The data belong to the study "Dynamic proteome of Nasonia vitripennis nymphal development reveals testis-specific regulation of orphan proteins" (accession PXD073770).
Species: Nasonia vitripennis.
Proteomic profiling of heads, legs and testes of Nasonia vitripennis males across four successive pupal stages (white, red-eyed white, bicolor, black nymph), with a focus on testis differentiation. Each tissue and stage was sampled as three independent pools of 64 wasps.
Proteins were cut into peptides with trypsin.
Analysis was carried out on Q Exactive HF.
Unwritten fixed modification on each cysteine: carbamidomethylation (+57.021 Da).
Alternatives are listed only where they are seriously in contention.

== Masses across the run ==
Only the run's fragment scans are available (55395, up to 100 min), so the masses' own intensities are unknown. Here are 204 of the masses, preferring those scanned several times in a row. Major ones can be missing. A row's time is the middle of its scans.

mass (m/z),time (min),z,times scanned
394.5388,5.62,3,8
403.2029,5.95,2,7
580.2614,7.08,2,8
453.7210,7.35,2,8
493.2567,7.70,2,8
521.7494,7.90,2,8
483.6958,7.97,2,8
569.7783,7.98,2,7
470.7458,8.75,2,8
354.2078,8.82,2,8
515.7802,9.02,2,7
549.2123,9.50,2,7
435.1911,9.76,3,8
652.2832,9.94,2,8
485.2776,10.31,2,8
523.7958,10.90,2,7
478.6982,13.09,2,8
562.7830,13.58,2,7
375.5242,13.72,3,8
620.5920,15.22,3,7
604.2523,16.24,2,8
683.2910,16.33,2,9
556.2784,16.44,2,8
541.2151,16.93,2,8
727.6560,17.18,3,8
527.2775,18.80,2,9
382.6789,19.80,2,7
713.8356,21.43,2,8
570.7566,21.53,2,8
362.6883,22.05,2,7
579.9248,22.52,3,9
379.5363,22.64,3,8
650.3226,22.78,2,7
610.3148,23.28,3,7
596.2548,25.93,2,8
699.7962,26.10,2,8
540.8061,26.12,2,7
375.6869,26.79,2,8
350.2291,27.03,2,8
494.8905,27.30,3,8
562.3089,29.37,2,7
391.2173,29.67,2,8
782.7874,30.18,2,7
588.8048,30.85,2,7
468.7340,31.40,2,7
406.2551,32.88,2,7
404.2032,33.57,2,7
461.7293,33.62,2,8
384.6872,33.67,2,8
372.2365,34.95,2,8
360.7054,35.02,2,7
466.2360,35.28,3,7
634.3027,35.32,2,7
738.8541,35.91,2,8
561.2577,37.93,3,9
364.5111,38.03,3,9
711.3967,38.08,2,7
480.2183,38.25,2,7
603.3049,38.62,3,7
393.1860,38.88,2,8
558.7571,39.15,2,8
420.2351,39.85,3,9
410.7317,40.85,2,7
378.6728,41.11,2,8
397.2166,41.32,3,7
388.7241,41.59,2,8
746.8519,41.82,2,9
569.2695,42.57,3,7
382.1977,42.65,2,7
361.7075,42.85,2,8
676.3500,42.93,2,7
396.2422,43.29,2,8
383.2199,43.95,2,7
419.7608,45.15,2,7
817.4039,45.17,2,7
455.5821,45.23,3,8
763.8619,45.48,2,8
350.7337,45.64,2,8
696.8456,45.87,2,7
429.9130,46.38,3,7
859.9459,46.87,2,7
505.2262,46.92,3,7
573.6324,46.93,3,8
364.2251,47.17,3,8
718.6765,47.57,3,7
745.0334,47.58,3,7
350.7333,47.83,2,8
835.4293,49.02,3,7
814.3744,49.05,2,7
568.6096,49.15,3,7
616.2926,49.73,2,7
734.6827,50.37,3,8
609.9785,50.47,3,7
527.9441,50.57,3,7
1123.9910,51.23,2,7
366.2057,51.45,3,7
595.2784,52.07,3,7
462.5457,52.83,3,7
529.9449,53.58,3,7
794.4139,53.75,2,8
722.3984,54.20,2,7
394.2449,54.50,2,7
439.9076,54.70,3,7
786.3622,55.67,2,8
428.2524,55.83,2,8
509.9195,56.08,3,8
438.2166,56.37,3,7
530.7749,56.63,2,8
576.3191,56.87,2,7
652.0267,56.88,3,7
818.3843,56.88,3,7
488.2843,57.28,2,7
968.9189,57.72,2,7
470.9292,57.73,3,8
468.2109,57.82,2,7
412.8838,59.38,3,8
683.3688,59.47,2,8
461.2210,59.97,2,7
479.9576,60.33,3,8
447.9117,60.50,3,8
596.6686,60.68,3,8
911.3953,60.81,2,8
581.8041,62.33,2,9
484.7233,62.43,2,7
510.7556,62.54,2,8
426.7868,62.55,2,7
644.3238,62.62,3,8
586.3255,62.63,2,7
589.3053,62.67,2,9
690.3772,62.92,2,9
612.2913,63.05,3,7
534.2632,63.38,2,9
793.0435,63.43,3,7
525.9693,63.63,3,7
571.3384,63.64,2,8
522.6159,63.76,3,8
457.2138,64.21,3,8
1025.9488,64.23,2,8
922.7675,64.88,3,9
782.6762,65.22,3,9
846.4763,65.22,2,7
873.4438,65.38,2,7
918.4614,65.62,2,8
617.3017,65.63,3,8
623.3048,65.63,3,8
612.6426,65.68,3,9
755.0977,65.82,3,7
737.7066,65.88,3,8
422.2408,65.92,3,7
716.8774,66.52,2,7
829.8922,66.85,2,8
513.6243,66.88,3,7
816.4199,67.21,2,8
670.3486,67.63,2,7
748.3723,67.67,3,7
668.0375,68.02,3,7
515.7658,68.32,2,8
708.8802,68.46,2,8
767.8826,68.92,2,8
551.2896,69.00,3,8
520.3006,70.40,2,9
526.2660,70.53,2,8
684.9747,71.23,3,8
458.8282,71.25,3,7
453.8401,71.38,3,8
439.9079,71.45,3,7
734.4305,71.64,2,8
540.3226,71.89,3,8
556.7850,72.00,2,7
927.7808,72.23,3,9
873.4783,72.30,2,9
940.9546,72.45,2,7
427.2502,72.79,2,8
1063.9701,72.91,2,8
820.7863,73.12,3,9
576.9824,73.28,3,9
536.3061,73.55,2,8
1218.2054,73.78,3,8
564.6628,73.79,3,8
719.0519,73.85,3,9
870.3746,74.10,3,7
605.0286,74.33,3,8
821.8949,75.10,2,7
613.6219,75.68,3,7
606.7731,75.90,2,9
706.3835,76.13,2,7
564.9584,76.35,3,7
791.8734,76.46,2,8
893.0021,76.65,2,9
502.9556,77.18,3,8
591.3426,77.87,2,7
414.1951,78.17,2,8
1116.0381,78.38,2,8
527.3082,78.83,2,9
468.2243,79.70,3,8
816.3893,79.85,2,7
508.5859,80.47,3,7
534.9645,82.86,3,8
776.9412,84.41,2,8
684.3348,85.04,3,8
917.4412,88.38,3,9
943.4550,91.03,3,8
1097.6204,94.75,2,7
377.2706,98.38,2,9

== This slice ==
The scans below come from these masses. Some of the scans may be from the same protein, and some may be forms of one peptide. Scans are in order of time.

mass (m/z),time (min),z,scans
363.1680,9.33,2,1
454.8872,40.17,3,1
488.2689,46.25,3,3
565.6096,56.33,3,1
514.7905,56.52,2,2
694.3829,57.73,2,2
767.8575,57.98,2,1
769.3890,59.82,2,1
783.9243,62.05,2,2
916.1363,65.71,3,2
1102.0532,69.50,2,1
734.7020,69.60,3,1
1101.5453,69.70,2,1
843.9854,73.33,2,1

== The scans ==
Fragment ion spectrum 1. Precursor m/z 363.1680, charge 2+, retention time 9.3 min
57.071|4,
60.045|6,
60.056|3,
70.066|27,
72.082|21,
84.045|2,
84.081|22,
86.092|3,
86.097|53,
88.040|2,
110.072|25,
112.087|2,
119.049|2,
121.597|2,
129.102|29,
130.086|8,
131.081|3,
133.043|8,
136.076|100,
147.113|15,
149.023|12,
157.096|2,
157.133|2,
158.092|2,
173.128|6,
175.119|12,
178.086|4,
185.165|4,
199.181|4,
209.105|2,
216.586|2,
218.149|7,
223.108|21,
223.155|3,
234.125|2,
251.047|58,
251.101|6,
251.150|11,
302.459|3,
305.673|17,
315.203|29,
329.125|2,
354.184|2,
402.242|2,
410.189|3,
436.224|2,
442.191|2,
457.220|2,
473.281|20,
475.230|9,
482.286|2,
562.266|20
Labelled peaks: none
Possible identities: unknown

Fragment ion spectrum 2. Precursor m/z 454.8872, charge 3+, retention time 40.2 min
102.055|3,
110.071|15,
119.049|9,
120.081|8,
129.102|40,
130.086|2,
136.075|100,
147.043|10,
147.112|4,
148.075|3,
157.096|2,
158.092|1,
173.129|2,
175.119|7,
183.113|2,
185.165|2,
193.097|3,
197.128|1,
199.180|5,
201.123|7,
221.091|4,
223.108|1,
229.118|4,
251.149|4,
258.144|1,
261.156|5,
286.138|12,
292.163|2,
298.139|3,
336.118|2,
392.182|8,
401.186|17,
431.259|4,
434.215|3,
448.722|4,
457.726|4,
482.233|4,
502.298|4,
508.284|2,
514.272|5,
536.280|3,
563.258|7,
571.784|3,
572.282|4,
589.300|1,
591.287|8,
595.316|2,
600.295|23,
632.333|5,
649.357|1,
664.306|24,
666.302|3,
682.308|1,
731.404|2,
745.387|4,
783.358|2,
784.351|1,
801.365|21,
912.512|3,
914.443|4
Labelled peaks: 102.055 (imm. E) | 110.071 (imm. H) | 136.075 (imm. Y) | 158.092 (y1-NH3) | 175.119 (y1) | 193.097 (a2) | 201.123 (int(DL-CO)) | 221.091 (b2) | 229.118 (int(DL)) | 251.149 (int(LH)) | 286.138 (int(GDL)) | 336.118 (b3) | 392.182 (y6-H2O^2) | 401.186 (y6^2) | 434.215 (y3) | 448.722 (y7-H2O^2) | 457.726 (y7^2) | 514.272 (y8^2) | 563.258 (y4) | 571.784 (y9^2) | 572.282 (y9^2 13C) | 591.287 (y10-H2O^2) | 600.295 (y10^2) | 664.306 (y5) | 783.358 (y6-H2O) | 801.365 (y6) | 914.443 (y7)
Possible identities:
1) YGDLLHTECVR (99%)
From: Uncharacterized protein (A0A7M7LJE6)

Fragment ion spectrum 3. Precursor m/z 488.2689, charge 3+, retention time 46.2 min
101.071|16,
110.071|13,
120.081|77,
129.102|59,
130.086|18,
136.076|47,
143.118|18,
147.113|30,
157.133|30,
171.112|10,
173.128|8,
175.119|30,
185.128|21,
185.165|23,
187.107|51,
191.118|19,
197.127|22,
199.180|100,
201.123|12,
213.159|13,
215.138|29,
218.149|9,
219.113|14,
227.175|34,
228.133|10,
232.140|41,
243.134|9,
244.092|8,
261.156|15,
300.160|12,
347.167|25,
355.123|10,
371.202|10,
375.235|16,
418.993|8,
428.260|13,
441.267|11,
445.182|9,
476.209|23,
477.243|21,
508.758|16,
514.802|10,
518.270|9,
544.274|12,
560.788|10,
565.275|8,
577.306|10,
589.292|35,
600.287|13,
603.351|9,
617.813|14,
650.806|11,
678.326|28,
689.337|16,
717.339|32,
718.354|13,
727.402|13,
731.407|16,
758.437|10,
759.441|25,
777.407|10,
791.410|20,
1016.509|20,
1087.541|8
Labelled peaks: none
Possible identities: unknown

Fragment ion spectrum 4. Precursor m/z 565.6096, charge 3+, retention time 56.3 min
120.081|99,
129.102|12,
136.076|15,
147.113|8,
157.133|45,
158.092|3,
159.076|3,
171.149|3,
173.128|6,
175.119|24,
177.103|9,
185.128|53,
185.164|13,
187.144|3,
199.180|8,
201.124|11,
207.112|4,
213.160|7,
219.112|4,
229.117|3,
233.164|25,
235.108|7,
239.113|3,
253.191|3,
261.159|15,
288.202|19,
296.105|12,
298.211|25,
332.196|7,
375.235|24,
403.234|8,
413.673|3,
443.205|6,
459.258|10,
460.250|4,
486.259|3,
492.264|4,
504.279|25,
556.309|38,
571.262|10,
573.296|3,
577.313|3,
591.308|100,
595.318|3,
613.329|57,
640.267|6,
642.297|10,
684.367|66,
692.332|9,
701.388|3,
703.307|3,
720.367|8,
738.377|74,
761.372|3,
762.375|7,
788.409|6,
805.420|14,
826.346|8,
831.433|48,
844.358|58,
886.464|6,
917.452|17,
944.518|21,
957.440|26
Labelled peaks: 120.081 (imm. F) | 158.092 (y1-NH3) | 159.076 (int(AS)) | 173.128 (int(SI-CO)) | 175.119 (y1) | 177.103 (a2) | 201.124 (int(SI)) | 207.112 (int(FS-CO)) | 229.117 (int(DI)) | 233.164 (int(IF-CO)) | 235.108 (int(FS)) | 239.113 (int(TH)) | 261.159 (int(IF)) | 288.202 (y2) | 375.235 (y3) | 413.673 (b8-H2O^2) | 443.205 (b4) | 504.279 (y4) | 571.262 (b5) | 573.296 (y5-H2O) | 591.308 (y5) | 642.297 (b6) | 720.367 (y6-H2O) | 738.377 (y6) | 826.346 (b8-H2O) | 844.358 (b8) | 957.440 (b9)
Possible identities:
1) GFTHQASDIFSESIR (99%)
From: Uncharacterized protein (A0A7M7LJE6)
Probably co-isolated: AILFAGPPGTGK (2+, m/z 564.82): 147.113 (y1) | 185.128 (b2) | 298.211 (b3) | 459.258 (y5) | 556.309 (y6) | 613.329 (y7) | 684.367 (y8) | 831.433 (y9) | 944.518 (y10)

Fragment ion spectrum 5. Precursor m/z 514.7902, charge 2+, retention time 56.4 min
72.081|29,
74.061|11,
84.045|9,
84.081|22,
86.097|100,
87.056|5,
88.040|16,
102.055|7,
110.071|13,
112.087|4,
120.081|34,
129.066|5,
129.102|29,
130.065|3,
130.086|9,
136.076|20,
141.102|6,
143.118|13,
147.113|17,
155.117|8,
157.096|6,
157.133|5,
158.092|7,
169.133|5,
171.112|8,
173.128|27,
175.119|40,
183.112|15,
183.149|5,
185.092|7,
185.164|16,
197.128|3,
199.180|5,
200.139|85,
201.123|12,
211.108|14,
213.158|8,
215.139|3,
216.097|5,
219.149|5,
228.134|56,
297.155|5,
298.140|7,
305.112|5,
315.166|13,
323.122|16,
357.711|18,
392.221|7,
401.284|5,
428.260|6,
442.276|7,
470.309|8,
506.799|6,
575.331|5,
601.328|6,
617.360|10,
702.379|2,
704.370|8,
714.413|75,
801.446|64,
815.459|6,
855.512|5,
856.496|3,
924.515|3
Labelled peaks: 84.045 (imm. E-H2O) | 86.097 (imm. L/I) | 87.056 (a1) | 102.055 (imm. E) | 112.087 (imm. R-NH3) | 157.096 (int(SP-CO)) | 158.092 (y1-NH3) | 173.128 (int(LS-CO)) | 175.119 (y1) | 183.112 (int(LS-H2O)) | 185.092 (int(SP)) | 200.139 (a2) | 201.123 (int(LS)) | 211.108 (b2-NH3) | 228.134 (b2) | 297.155 (b3-H2O) | 298.140 (b3-NH3) | 315.166 (b3) | 357.711 (y6^2) | 392.221 (y7-H2O^2) | 401.284 (y3) | 617.360 (y5) | 714.413 (y6) | 801.446 (y7)
Possible identities:
1) NLSPSELLR (99%)
From: Uncharacterized protein (A0A7M7LJE6)

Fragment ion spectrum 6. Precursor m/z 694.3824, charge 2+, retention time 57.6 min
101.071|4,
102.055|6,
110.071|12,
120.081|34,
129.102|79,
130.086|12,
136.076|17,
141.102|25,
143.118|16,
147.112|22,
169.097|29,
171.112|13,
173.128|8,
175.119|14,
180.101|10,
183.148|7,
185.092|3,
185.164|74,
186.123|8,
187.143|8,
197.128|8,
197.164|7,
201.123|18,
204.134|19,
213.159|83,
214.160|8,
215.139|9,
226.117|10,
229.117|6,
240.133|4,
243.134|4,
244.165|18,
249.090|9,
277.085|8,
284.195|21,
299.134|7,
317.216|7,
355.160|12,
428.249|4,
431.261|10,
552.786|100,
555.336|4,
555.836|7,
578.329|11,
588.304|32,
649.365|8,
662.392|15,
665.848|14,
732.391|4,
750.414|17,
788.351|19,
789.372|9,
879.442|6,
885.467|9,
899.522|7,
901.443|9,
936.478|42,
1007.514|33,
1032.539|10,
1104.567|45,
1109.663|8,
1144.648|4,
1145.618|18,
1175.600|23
Labelled peaks: 102.055 (imm. E) | 120.081 (imm. F) | 129.102 (y1-H2O) | 130.086 (y1-NH3) | 141.102 (int(AP-CO)) | 143.118 (int(IG-CO)) | 147.112 (y1) | 169.097 (int(AP)) | 171.112 (int(IG)) | 185.164 (a2) | 186.123 (y2-H2O) | 204.134 (y2) | 213.159 (b2) | 226.117 (int(PAG)) | 240.133 (int(APA)) | 284.195 (b3) | 317.216 (y3) | 355.160 (int(PAGE)) | 431.261 (y4) | 552.786 (y11^2) | 578.329 (y5) | 588.304 (y12^2) | 649.365 (y6) | 750.414 (y7) | 936.478 (y9) | 1007.514 (y10) | 1104.567 (y11) | 1175.600 (y12)
Possible identities:
1) VIAPAGETAFNIGK (99%)
From: Growth hormone-inducible transmembrane protein (100114594, A0A7M7GD86)

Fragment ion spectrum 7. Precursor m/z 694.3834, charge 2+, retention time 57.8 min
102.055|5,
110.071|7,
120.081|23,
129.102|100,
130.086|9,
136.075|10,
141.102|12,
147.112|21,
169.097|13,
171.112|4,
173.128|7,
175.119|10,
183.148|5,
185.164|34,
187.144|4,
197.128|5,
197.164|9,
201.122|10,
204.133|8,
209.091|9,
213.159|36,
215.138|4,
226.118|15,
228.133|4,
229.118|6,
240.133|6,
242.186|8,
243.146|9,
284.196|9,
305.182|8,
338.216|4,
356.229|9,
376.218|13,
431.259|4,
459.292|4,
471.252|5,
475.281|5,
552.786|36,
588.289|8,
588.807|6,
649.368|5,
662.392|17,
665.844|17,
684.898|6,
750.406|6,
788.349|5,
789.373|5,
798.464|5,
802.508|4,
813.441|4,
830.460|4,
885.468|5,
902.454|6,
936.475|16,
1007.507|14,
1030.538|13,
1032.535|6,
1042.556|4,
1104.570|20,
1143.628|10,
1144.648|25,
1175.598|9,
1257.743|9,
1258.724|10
The same precursor as scan 6 and at about the same time. The peaks in common include that scan's y4, y6, y7, y9, y10, y11, y11^2 and y12.
Labelled peaks: 102.055 (imm. E) | 120.081 (imm. F) | 129.102 (y1-H2O) | 130.086 (y1-NH3) | 147.112 (y1) | 185.164 (a2) | 204.133 (y2) | 213.159 (b2) | 226.118 (int(PAG)) | 240.133 (int(APA)) | 284.196 (b3) | 431.259 (y4) | 552.786 (y11^2) | 649.368 (y6) | 750.406 (y7) | 936.475 (y9) | 1007.507 (y10) | 1104.570 (y11) | 1175.598 (y12)
Possible identities:
1) VIAPAGETAFNIGK (99%)
From: Growth hormone-inducible transmembrane protein (100114594, A0A7M7GD86)

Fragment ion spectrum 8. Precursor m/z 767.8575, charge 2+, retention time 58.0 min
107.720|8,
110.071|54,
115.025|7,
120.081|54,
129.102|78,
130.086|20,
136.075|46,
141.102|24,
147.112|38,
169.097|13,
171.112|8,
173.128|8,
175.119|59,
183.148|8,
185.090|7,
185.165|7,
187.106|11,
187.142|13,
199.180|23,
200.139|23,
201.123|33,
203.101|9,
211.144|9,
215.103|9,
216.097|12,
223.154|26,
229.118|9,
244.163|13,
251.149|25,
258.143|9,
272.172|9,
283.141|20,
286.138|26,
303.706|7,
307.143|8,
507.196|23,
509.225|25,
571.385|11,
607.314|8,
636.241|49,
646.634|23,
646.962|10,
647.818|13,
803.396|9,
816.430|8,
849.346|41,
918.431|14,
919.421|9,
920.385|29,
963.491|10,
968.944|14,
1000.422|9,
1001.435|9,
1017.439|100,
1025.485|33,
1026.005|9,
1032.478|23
Labelled peaks: none
Possible identities: unassigned

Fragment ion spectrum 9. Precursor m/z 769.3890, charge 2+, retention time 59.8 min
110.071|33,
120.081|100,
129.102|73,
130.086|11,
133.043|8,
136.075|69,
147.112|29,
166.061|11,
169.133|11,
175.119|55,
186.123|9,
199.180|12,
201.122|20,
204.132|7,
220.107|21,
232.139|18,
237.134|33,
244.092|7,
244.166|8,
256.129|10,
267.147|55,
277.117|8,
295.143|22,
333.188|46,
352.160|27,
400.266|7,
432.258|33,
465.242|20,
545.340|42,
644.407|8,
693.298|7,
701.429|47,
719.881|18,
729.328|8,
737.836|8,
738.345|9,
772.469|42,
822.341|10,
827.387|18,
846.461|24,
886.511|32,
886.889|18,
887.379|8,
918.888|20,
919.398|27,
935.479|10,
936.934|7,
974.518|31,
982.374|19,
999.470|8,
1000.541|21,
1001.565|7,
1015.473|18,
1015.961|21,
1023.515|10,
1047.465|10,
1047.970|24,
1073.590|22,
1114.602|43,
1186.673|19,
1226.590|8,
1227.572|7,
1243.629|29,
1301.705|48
Labelled peaks: 120.081 (imm. F) | 175.119 (y1) | 201.122 (int(VT)) | 232.139 (y2) | 244.092 (int(EN)) | 267.147 (a2) | 277.117 (int(FE)) | 295.143 (b2) | 333.188 (y3) | 432.258 (y4) | 545.340 (y5) | 644.407 (y6) | 701.429 (y7) | 772.469 (y8) | 886.511 (y9) | 1000.541 (y10) | 1114.602 (y11) | 1243.629 (y12)
Possible identities:
1) FFENNNAGVLVTGR (99%)
From: Uncharacterized protein (A0A7M7LJE6)

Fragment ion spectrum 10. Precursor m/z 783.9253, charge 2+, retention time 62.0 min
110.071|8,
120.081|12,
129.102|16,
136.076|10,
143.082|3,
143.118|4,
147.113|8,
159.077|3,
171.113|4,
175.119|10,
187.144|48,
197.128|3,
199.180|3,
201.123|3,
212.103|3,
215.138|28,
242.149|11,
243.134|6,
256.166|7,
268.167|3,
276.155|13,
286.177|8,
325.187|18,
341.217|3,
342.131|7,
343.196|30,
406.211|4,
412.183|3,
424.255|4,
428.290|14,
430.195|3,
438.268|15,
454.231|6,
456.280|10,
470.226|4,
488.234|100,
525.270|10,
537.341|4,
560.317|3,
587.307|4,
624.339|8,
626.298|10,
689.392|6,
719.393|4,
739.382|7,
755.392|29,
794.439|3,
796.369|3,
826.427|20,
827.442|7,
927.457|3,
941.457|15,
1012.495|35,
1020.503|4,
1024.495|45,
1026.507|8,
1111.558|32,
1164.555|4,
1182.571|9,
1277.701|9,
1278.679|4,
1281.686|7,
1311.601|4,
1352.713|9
Labelled peaks: 129.102 (y1-H2O) | 143.118 (int(GI-CO)) | 147.113 (y1) | 171.113 (int(GI)) | 187.144 (a2) | 197.128 (b2-H2O) | 215.138 (b2) | 242.149 (int(IAG)) | 268.167 (b3-H2O) | 276.155 (y2) | 286.177 (b3) | 325.187 (b4-H2O) | 341.217 (int(AGIV)) | 342.131 (int(PDE)) | 343.196 (b4) | 428.290 (a5) | 438.268 (b5-H2O) | 456.280 (b5) | 470.226 (y4-H2O) | 488.234 (y4) | 537.341 (b6-H2O) | 587.307 (y5) | 755.392 (y7) | 794.439 (b9-H2O) | 826.427 (y8) | 941.457 (y9) | 1012.495 (y10) | 1111.558 (y11) | 1281.686 (y13) | 1352.713 (y14)
Possible identities:
1) TIAGIVADAPAVPDEK (99%)
From: Uncharacterized protein (A0A7M7LJE6)

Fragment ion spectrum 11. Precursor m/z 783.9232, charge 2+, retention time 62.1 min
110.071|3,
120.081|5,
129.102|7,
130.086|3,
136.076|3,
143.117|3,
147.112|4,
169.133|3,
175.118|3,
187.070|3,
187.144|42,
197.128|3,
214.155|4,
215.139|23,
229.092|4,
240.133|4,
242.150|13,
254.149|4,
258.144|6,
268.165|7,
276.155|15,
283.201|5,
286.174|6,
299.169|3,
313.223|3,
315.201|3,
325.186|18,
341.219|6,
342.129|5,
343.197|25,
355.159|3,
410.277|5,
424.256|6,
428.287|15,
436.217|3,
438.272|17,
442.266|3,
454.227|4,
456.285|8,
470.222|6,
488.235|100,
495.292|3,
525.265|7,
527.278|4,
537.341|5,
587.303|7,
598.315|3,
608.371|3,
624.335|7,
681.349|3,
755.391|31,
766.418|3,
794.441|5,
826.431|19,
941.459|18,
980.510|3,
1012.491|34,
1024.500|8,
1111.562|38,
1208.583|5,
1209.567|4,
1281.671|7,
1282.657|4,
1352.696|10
Same precursor as scan 10 and at about the same time. Recurring here: that scan's y5, y7, y8, y9, y10, y11, y13 and y14.
Labelled peaks: 129.102 (y1-H2O) | 130.086 (y1-NH3) | 147.112 (y1) | 187.070 (int(AD)) | 187.144 (a2) | 197.128 (b2-H2O) | 215.139 (b2) | 240.133 (int(APA)) | 242.150 (int(IAG)) | 258.144 (y2-H2O) | 268.165 (b3-H2O) | 276.155 (y2) | 286.174 (b3) | 315.201 (a4) | 325.186 (b4-H2O) | 341.219 (int(AGIV)) | 342.129 (int(PDE)) | 343.197 (b4) | 355.159 (int(ADAP)) | 428.287 (a5) | 438.272 (b5-H2O) | 456.285 (b5) | 470.222 (y4-H2O) | 488.235 (y4) | 537.341 (b6-H2O) | 587.303 (y5) | 608.371 (b7-H2O) | 755.391 (y7) | 794.441 (b9-H2O) | 826.431 (y8) | 941.459 (y9) | 1012.491 (y10) | 1111.562 (y11) | 1281.671 (y13) | 1352.696 (y14)
Possible identities:
1) TIAGIVADAPAVPDEK (99%)
From: Uncharacterized protein (A0A7M7LJE6)

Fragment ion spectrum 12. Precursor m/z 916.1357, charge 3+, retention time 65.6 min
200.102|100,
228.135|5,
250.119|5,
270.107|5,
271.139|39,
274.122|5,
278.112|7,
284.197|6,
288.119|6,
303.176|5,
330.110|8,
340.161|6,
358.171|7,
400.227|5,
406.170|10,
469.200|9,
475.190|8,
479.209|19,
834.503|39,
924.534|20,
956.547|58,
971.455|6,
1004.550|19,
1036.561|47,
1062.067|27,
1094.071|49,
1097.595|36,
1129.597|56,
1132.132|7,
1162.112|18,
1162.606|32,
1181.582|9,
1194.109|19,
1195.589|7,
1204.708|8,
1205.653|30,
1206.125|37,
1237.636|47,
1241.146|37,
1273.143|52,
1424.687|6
Labelled peaks: 200.102 (b2) | 270.107 (int(ASE-H2O)) | 271.139 (b3) | 288.119 (int(ASE)) | 340.161 (b4-H2O) | 358.171 (b4) | 400.227 (y3) | 469.200 (b5-H2O) | 834.503 (y15^2) | 956.547 (y17^2) | 1036.561 (y18^2) | 1062.067 (y19-CH4SO^2) | 1094.071 (y19^2) | 1097.595 (y20-CH4SO^2) | 1129.597 (y20^2) | 1162.112 (y21-CH4SO^2) | 1162.606 (y21-CH4SO^2 13C) | 1194.109 (y21^2) | 1204.708 (y11) | 1237.636 (y22^2) | 1241.146 (y23-CH4SO^2) | 1273.143 (y23^2)
Possible identities:
1) AQASEADCPM[Oxidation]PPIRPAAPLLLEQPR as its M+2 isotope (90%)
From: Uncharacterized protein (A0A7M7LJE6)

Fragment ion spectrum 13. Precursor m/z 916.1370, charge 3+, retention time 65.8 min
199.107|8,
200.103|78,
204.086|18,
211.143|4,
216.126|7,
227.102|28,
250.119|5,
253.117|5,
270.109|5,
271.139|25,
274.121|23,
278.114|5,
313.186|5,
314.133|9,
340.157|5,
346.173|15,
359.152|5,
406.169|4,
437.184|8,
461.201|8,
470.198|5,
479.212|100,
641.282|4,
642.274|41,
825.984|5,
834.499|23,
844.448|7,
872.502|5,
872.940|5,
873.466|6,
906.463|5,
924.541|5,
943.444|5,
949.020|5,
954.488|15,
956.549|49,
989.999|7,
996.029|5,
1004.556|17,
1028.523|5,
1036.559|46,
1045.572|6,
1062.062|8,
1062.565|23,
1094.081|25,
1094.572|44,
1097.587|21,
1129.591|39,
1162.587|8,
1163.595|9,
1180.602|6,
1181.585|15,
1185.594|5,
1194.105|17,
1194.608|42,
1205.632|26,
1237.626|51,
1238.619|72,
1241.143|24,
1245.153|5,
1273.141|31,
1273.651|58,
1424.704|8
Labelled peaks: 200.103 (b2) | 271.139 (b3) | 340.157 (b4-H2O) | 825.984 (y15-NH3^2) | 834.499 (y15^2) | 924.541 (y17-CH4SO^2) | 956.549 (y17^2) | 1004.556 (y18-CH4SO^2) | 1036.559 (y18^2) | 1094.081 (y19^2) | 1097.587 (y20-CH4SO^2) | 1129.591 (y20^2) | 1185.594 (y21-NH3^2) | 1194.105 (y21^2) | 1194.608 (y21^2 13C) | 1205.632 (y22-CH4SO^2) | 1237.626 (y22^2) | 1241.143 (y23-CH4SO^2) | 1273.141 (y23^2) | 1273.651 (y23^2 13C)
Possible identities:
1) AQASEADCPM[Oxidation]PPIRPAAPLLLEQPR as its M+2 isotope (90%)
From: Uncharacterized protein (A0A7M7LJE6)

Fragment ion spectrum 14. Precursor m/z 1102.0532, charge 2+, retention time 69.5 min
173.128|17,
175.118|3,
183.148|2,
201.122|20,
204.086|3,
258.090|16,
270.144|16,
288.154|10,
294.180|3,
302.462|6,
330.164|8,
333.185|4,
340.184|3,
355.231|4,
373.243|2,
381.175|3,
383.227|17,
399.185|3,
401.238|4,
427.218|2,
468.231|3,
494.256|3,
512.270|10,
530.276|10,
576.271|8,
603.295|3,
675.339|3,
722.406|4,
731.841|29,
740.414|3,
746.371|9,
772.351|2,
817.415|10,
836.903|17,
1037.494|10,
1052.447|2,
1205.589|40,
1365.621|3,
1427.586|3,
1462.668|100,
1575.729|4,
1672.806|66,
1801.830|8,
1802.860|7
Labelled peaks: 173.128 (a2) | 175.118 (y1) | 201.122 (b2) | 258.090 (int(PC)) | 270.144 (b3-H2O) | 288.154 (b3) | 330.164 (int(SIE)) | 333.185 (y3) | 340.184 (int(IEP)) | 373.243 (a4) | 383.227 (b4-H2O) | 401.238 (b4) | 427.218 (int(SIEP)) | 512.270 (b5-H2O) | 530.276 (b5) | 576.271 (y5) | 603.295 (y12^2) | 675.339 (y6) | 722.406 (b7-H2O) | 731.841 (y14^2) | 740.414 (b7) | 746.371 (y7) | 817.415 (y8) | 836.903 (y16^2) | 1037.494 (y10) | 1205.589 (y12) | 1365.621 (y13) | 1462.668 (y14) | 1575.729 (y15) | 1672.806 (y16) | 1801.830 (y17)
Possible identities:
1) TVSIEPLPCPAGYAAVNESAR as its M+1 isotope (99%)
From: Uncharacterized protein (A0A7M7LJE6)

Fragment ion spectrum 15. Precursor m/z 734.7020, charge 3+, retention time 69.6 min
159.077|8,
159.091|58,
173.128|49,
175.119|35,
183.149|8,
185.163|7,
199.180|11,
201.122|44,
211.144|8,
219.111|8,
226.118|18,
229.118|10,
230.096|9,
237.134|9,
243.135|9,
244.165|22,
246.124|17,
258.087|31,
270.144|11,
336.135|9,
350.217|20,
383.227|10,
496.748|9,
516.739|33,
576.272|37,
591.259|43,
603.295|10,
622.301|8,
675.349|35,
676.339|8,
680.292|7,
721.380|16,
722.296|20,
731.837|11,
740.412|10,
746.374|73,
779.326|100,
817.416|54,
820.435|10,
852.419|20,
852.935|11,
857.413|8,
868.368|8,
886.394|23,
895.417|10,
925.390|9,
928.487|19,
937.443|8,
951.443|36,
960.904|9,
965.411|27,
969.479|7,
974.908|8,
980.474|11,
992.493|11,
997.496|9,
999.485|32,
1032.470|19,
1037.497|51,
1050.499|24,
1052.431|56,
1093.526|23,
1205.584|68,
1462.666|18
Labelled peaks: 173.128 (a2) | 175.119 (y1) | 201.122 (b2) | 226.118 (int(PAG)) | 270.144 (b3-H2O) | 383.227 (b4-H2O) | 576.272 (y5) | 603.295 (y12^2) | 731.837 (y14^2) | 740.412 (b7) | 746.374 (y7) | 817.416 (y8) | 980.474 (y9) | 997.496 (b9) | 1037.497 (y10) | 1205.584 (y12) | 1462.666 (y14)
Possible identities:
1) TVSIEPLPCPAGYAAVNESAR (99%)
From: Uncharacterized protein (A0A7M7LJE6)
Probably co-isolated: DSGKYETIGVVSWGMGCAQR (3+, m/z 734.34): 779.326 (y7) | 951.443 (b9) | 1050.499 (b10) | 1052.431 (y9)

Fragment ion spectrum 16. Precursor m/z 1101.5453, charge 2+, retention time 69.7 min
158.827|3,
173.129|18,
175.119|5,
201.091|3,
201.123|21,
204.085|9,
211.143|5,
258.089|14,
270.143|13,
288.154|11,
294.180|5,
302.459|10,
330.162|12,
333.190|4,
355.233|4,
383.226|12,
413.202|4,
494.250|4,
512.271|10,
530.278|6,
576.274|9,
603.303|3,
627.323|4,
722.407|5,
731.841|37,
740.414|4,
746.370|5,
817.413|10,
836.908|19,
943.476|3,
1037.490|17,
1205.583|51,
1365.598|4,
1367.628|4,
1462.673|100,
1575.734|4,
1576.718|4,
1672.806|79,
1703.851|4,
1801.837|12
The same neutral mass as scan 15, at another charge and at about the same time. The peaks in common include that scan's y5, y7, y8, y10, y12, y12^2, y14 and y14^2.
Labelled peaks: 173.129 (a2) | 175.119 (y1) | 201.123 (b2) | 211.143 (int(PL)) | 258.089 (int(PC)) | 270.143 (b3-H2O) | 288.154 (b3) | 330.162 (int(SIE)) | 333.190 (y3) | 383.226 (b4-H2O) | 512.271 (b5-H2O) | 530.278 (b5) | 576.274 (y5) | 603.303 (y12^2) | 627.323 (b6) | 722.407 (b7-H2O) | 731.841 (y14^2) | 740.414 (b7) | 746.370 (y7) | 817.413 (y8) | 836.908 (y16^2) | 1037.490 (y10) | 1205.583 (y12) | 1365.598 (y13) | 1462.673 (y14) | 1575.734 (y15) | 1672.806 (y16) | 1801.837 (y17)
Possible identities:
1) TVSIEPLPCPAGYAAVNESAR (99%)
From: Uncharacterized protein (A0A7M7LJE6)

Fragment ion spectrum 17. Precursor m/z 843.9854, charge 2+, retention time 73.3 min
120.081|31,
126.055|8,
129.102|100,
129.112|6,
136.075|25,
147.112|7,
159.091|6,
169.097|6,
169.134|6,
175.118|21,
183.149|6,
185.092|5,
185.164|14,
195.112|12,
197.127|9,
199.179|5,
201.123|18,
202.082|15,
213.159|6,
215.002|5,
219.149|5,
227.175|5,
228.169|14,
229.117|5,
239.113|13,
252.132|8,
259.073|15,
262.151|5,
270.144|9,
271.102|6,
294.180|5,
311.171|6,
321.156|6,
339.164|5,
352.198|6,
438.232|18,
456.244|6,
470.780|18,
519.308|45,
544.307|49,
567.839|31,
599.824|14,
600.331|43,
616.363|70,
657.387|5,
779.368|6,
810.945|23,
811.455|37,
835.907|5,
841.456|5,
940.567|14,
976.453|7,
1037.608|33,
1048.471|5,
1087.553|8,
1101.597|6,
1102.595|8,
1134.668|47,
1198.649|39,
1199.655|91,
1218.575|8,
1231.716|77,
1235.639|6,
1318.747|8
Labelled peaks: 120.081 (imm. F) | 129.112 (imm. R) | 169.134 (a2) | 175.118 (y1) | 197.127 (b2) | 252.132 (int(PAT-H2O)) | 270.144 (int(PAT)) | 438.232 (b5-H2O) | 456.244 (b5) | 470.780 (y8^2) | 519.308 (y9^2) | 567.839 (y10^2) | 616.363 (y11^2) | 940.567 (y8) | 1037.608 (y9) | 1134.668 (y10) | 1231.716 (y11) | 1318.747 (y12)
Possible identities:
1) VPATSPPPPPPTIFLR (90%)
From: Uncharacterized protein (A0A7M7LJE6)

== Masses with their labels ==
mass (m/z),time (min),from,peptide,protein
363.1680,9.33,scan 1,unknown,-
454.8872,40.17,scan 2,YGDLLHTECVR,Uncharacterized protein (A0A7M7LJE6)
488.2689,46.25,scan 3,unknown,-
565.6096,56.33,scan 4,GFTHQASDIFSESIR,Uncharacterized protein (A0A7M7LJE6)
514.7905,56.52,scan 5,NLSPSELLR,Uncharacterized protein (A0A7M7LJE6)
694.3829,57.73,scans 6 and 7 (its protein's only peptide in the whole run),VIAPAGETAFNIGK,Growth hormone-inducible transmembrane protein (A0A7M7GD86) (rests on one peptide)
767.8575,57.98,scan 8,unknown,-
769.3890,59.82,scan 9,FFENNNAGVLVTGR,Uncharacterized protein (A0A7M7LJE6)
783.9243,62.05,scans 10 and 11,TIAGIVADAPAVPDEK,Uncharacterized protein (A0A7M7LJE6)
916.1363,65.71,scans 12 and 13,AQASEADCPM[Oxidation]PPIRPAAPLLLEQPR as its M+2 isotope,Uncharacterized protein (A0A7M7LJE6)
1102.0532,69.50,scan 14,TVSIEPLPCPAGYAAVNESAR as its M+1 isotope,Uncharacterized protein (A0A7M7LJE6)
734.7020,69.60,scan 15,TVSIEPLPCPAGYAAVNESAR,Uncharacterized protein (A0A7M7LJE6)
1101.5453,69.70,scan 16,TVSIEPLPCPAGYAAVNESAR,Uncharacterized protein (A0A7M7LJE6)
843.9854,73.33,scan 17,VPATSPPPPPPTIFLR,Uncharacterized protein (A0A7M7LJE6)

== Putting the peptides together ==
- Scans 2, 4, 5, 9, 10, 11, 12, 13, 14, 15, 16 and 17: 8 peptides of Uncharacterized protein (A0A7M7LJE6). These scans cover residues 1293-1307, 1383-1398, 1425-1440, 1446-1459, 1534-1579, 1649-1659 and 1667-1675 of its 1796 residues.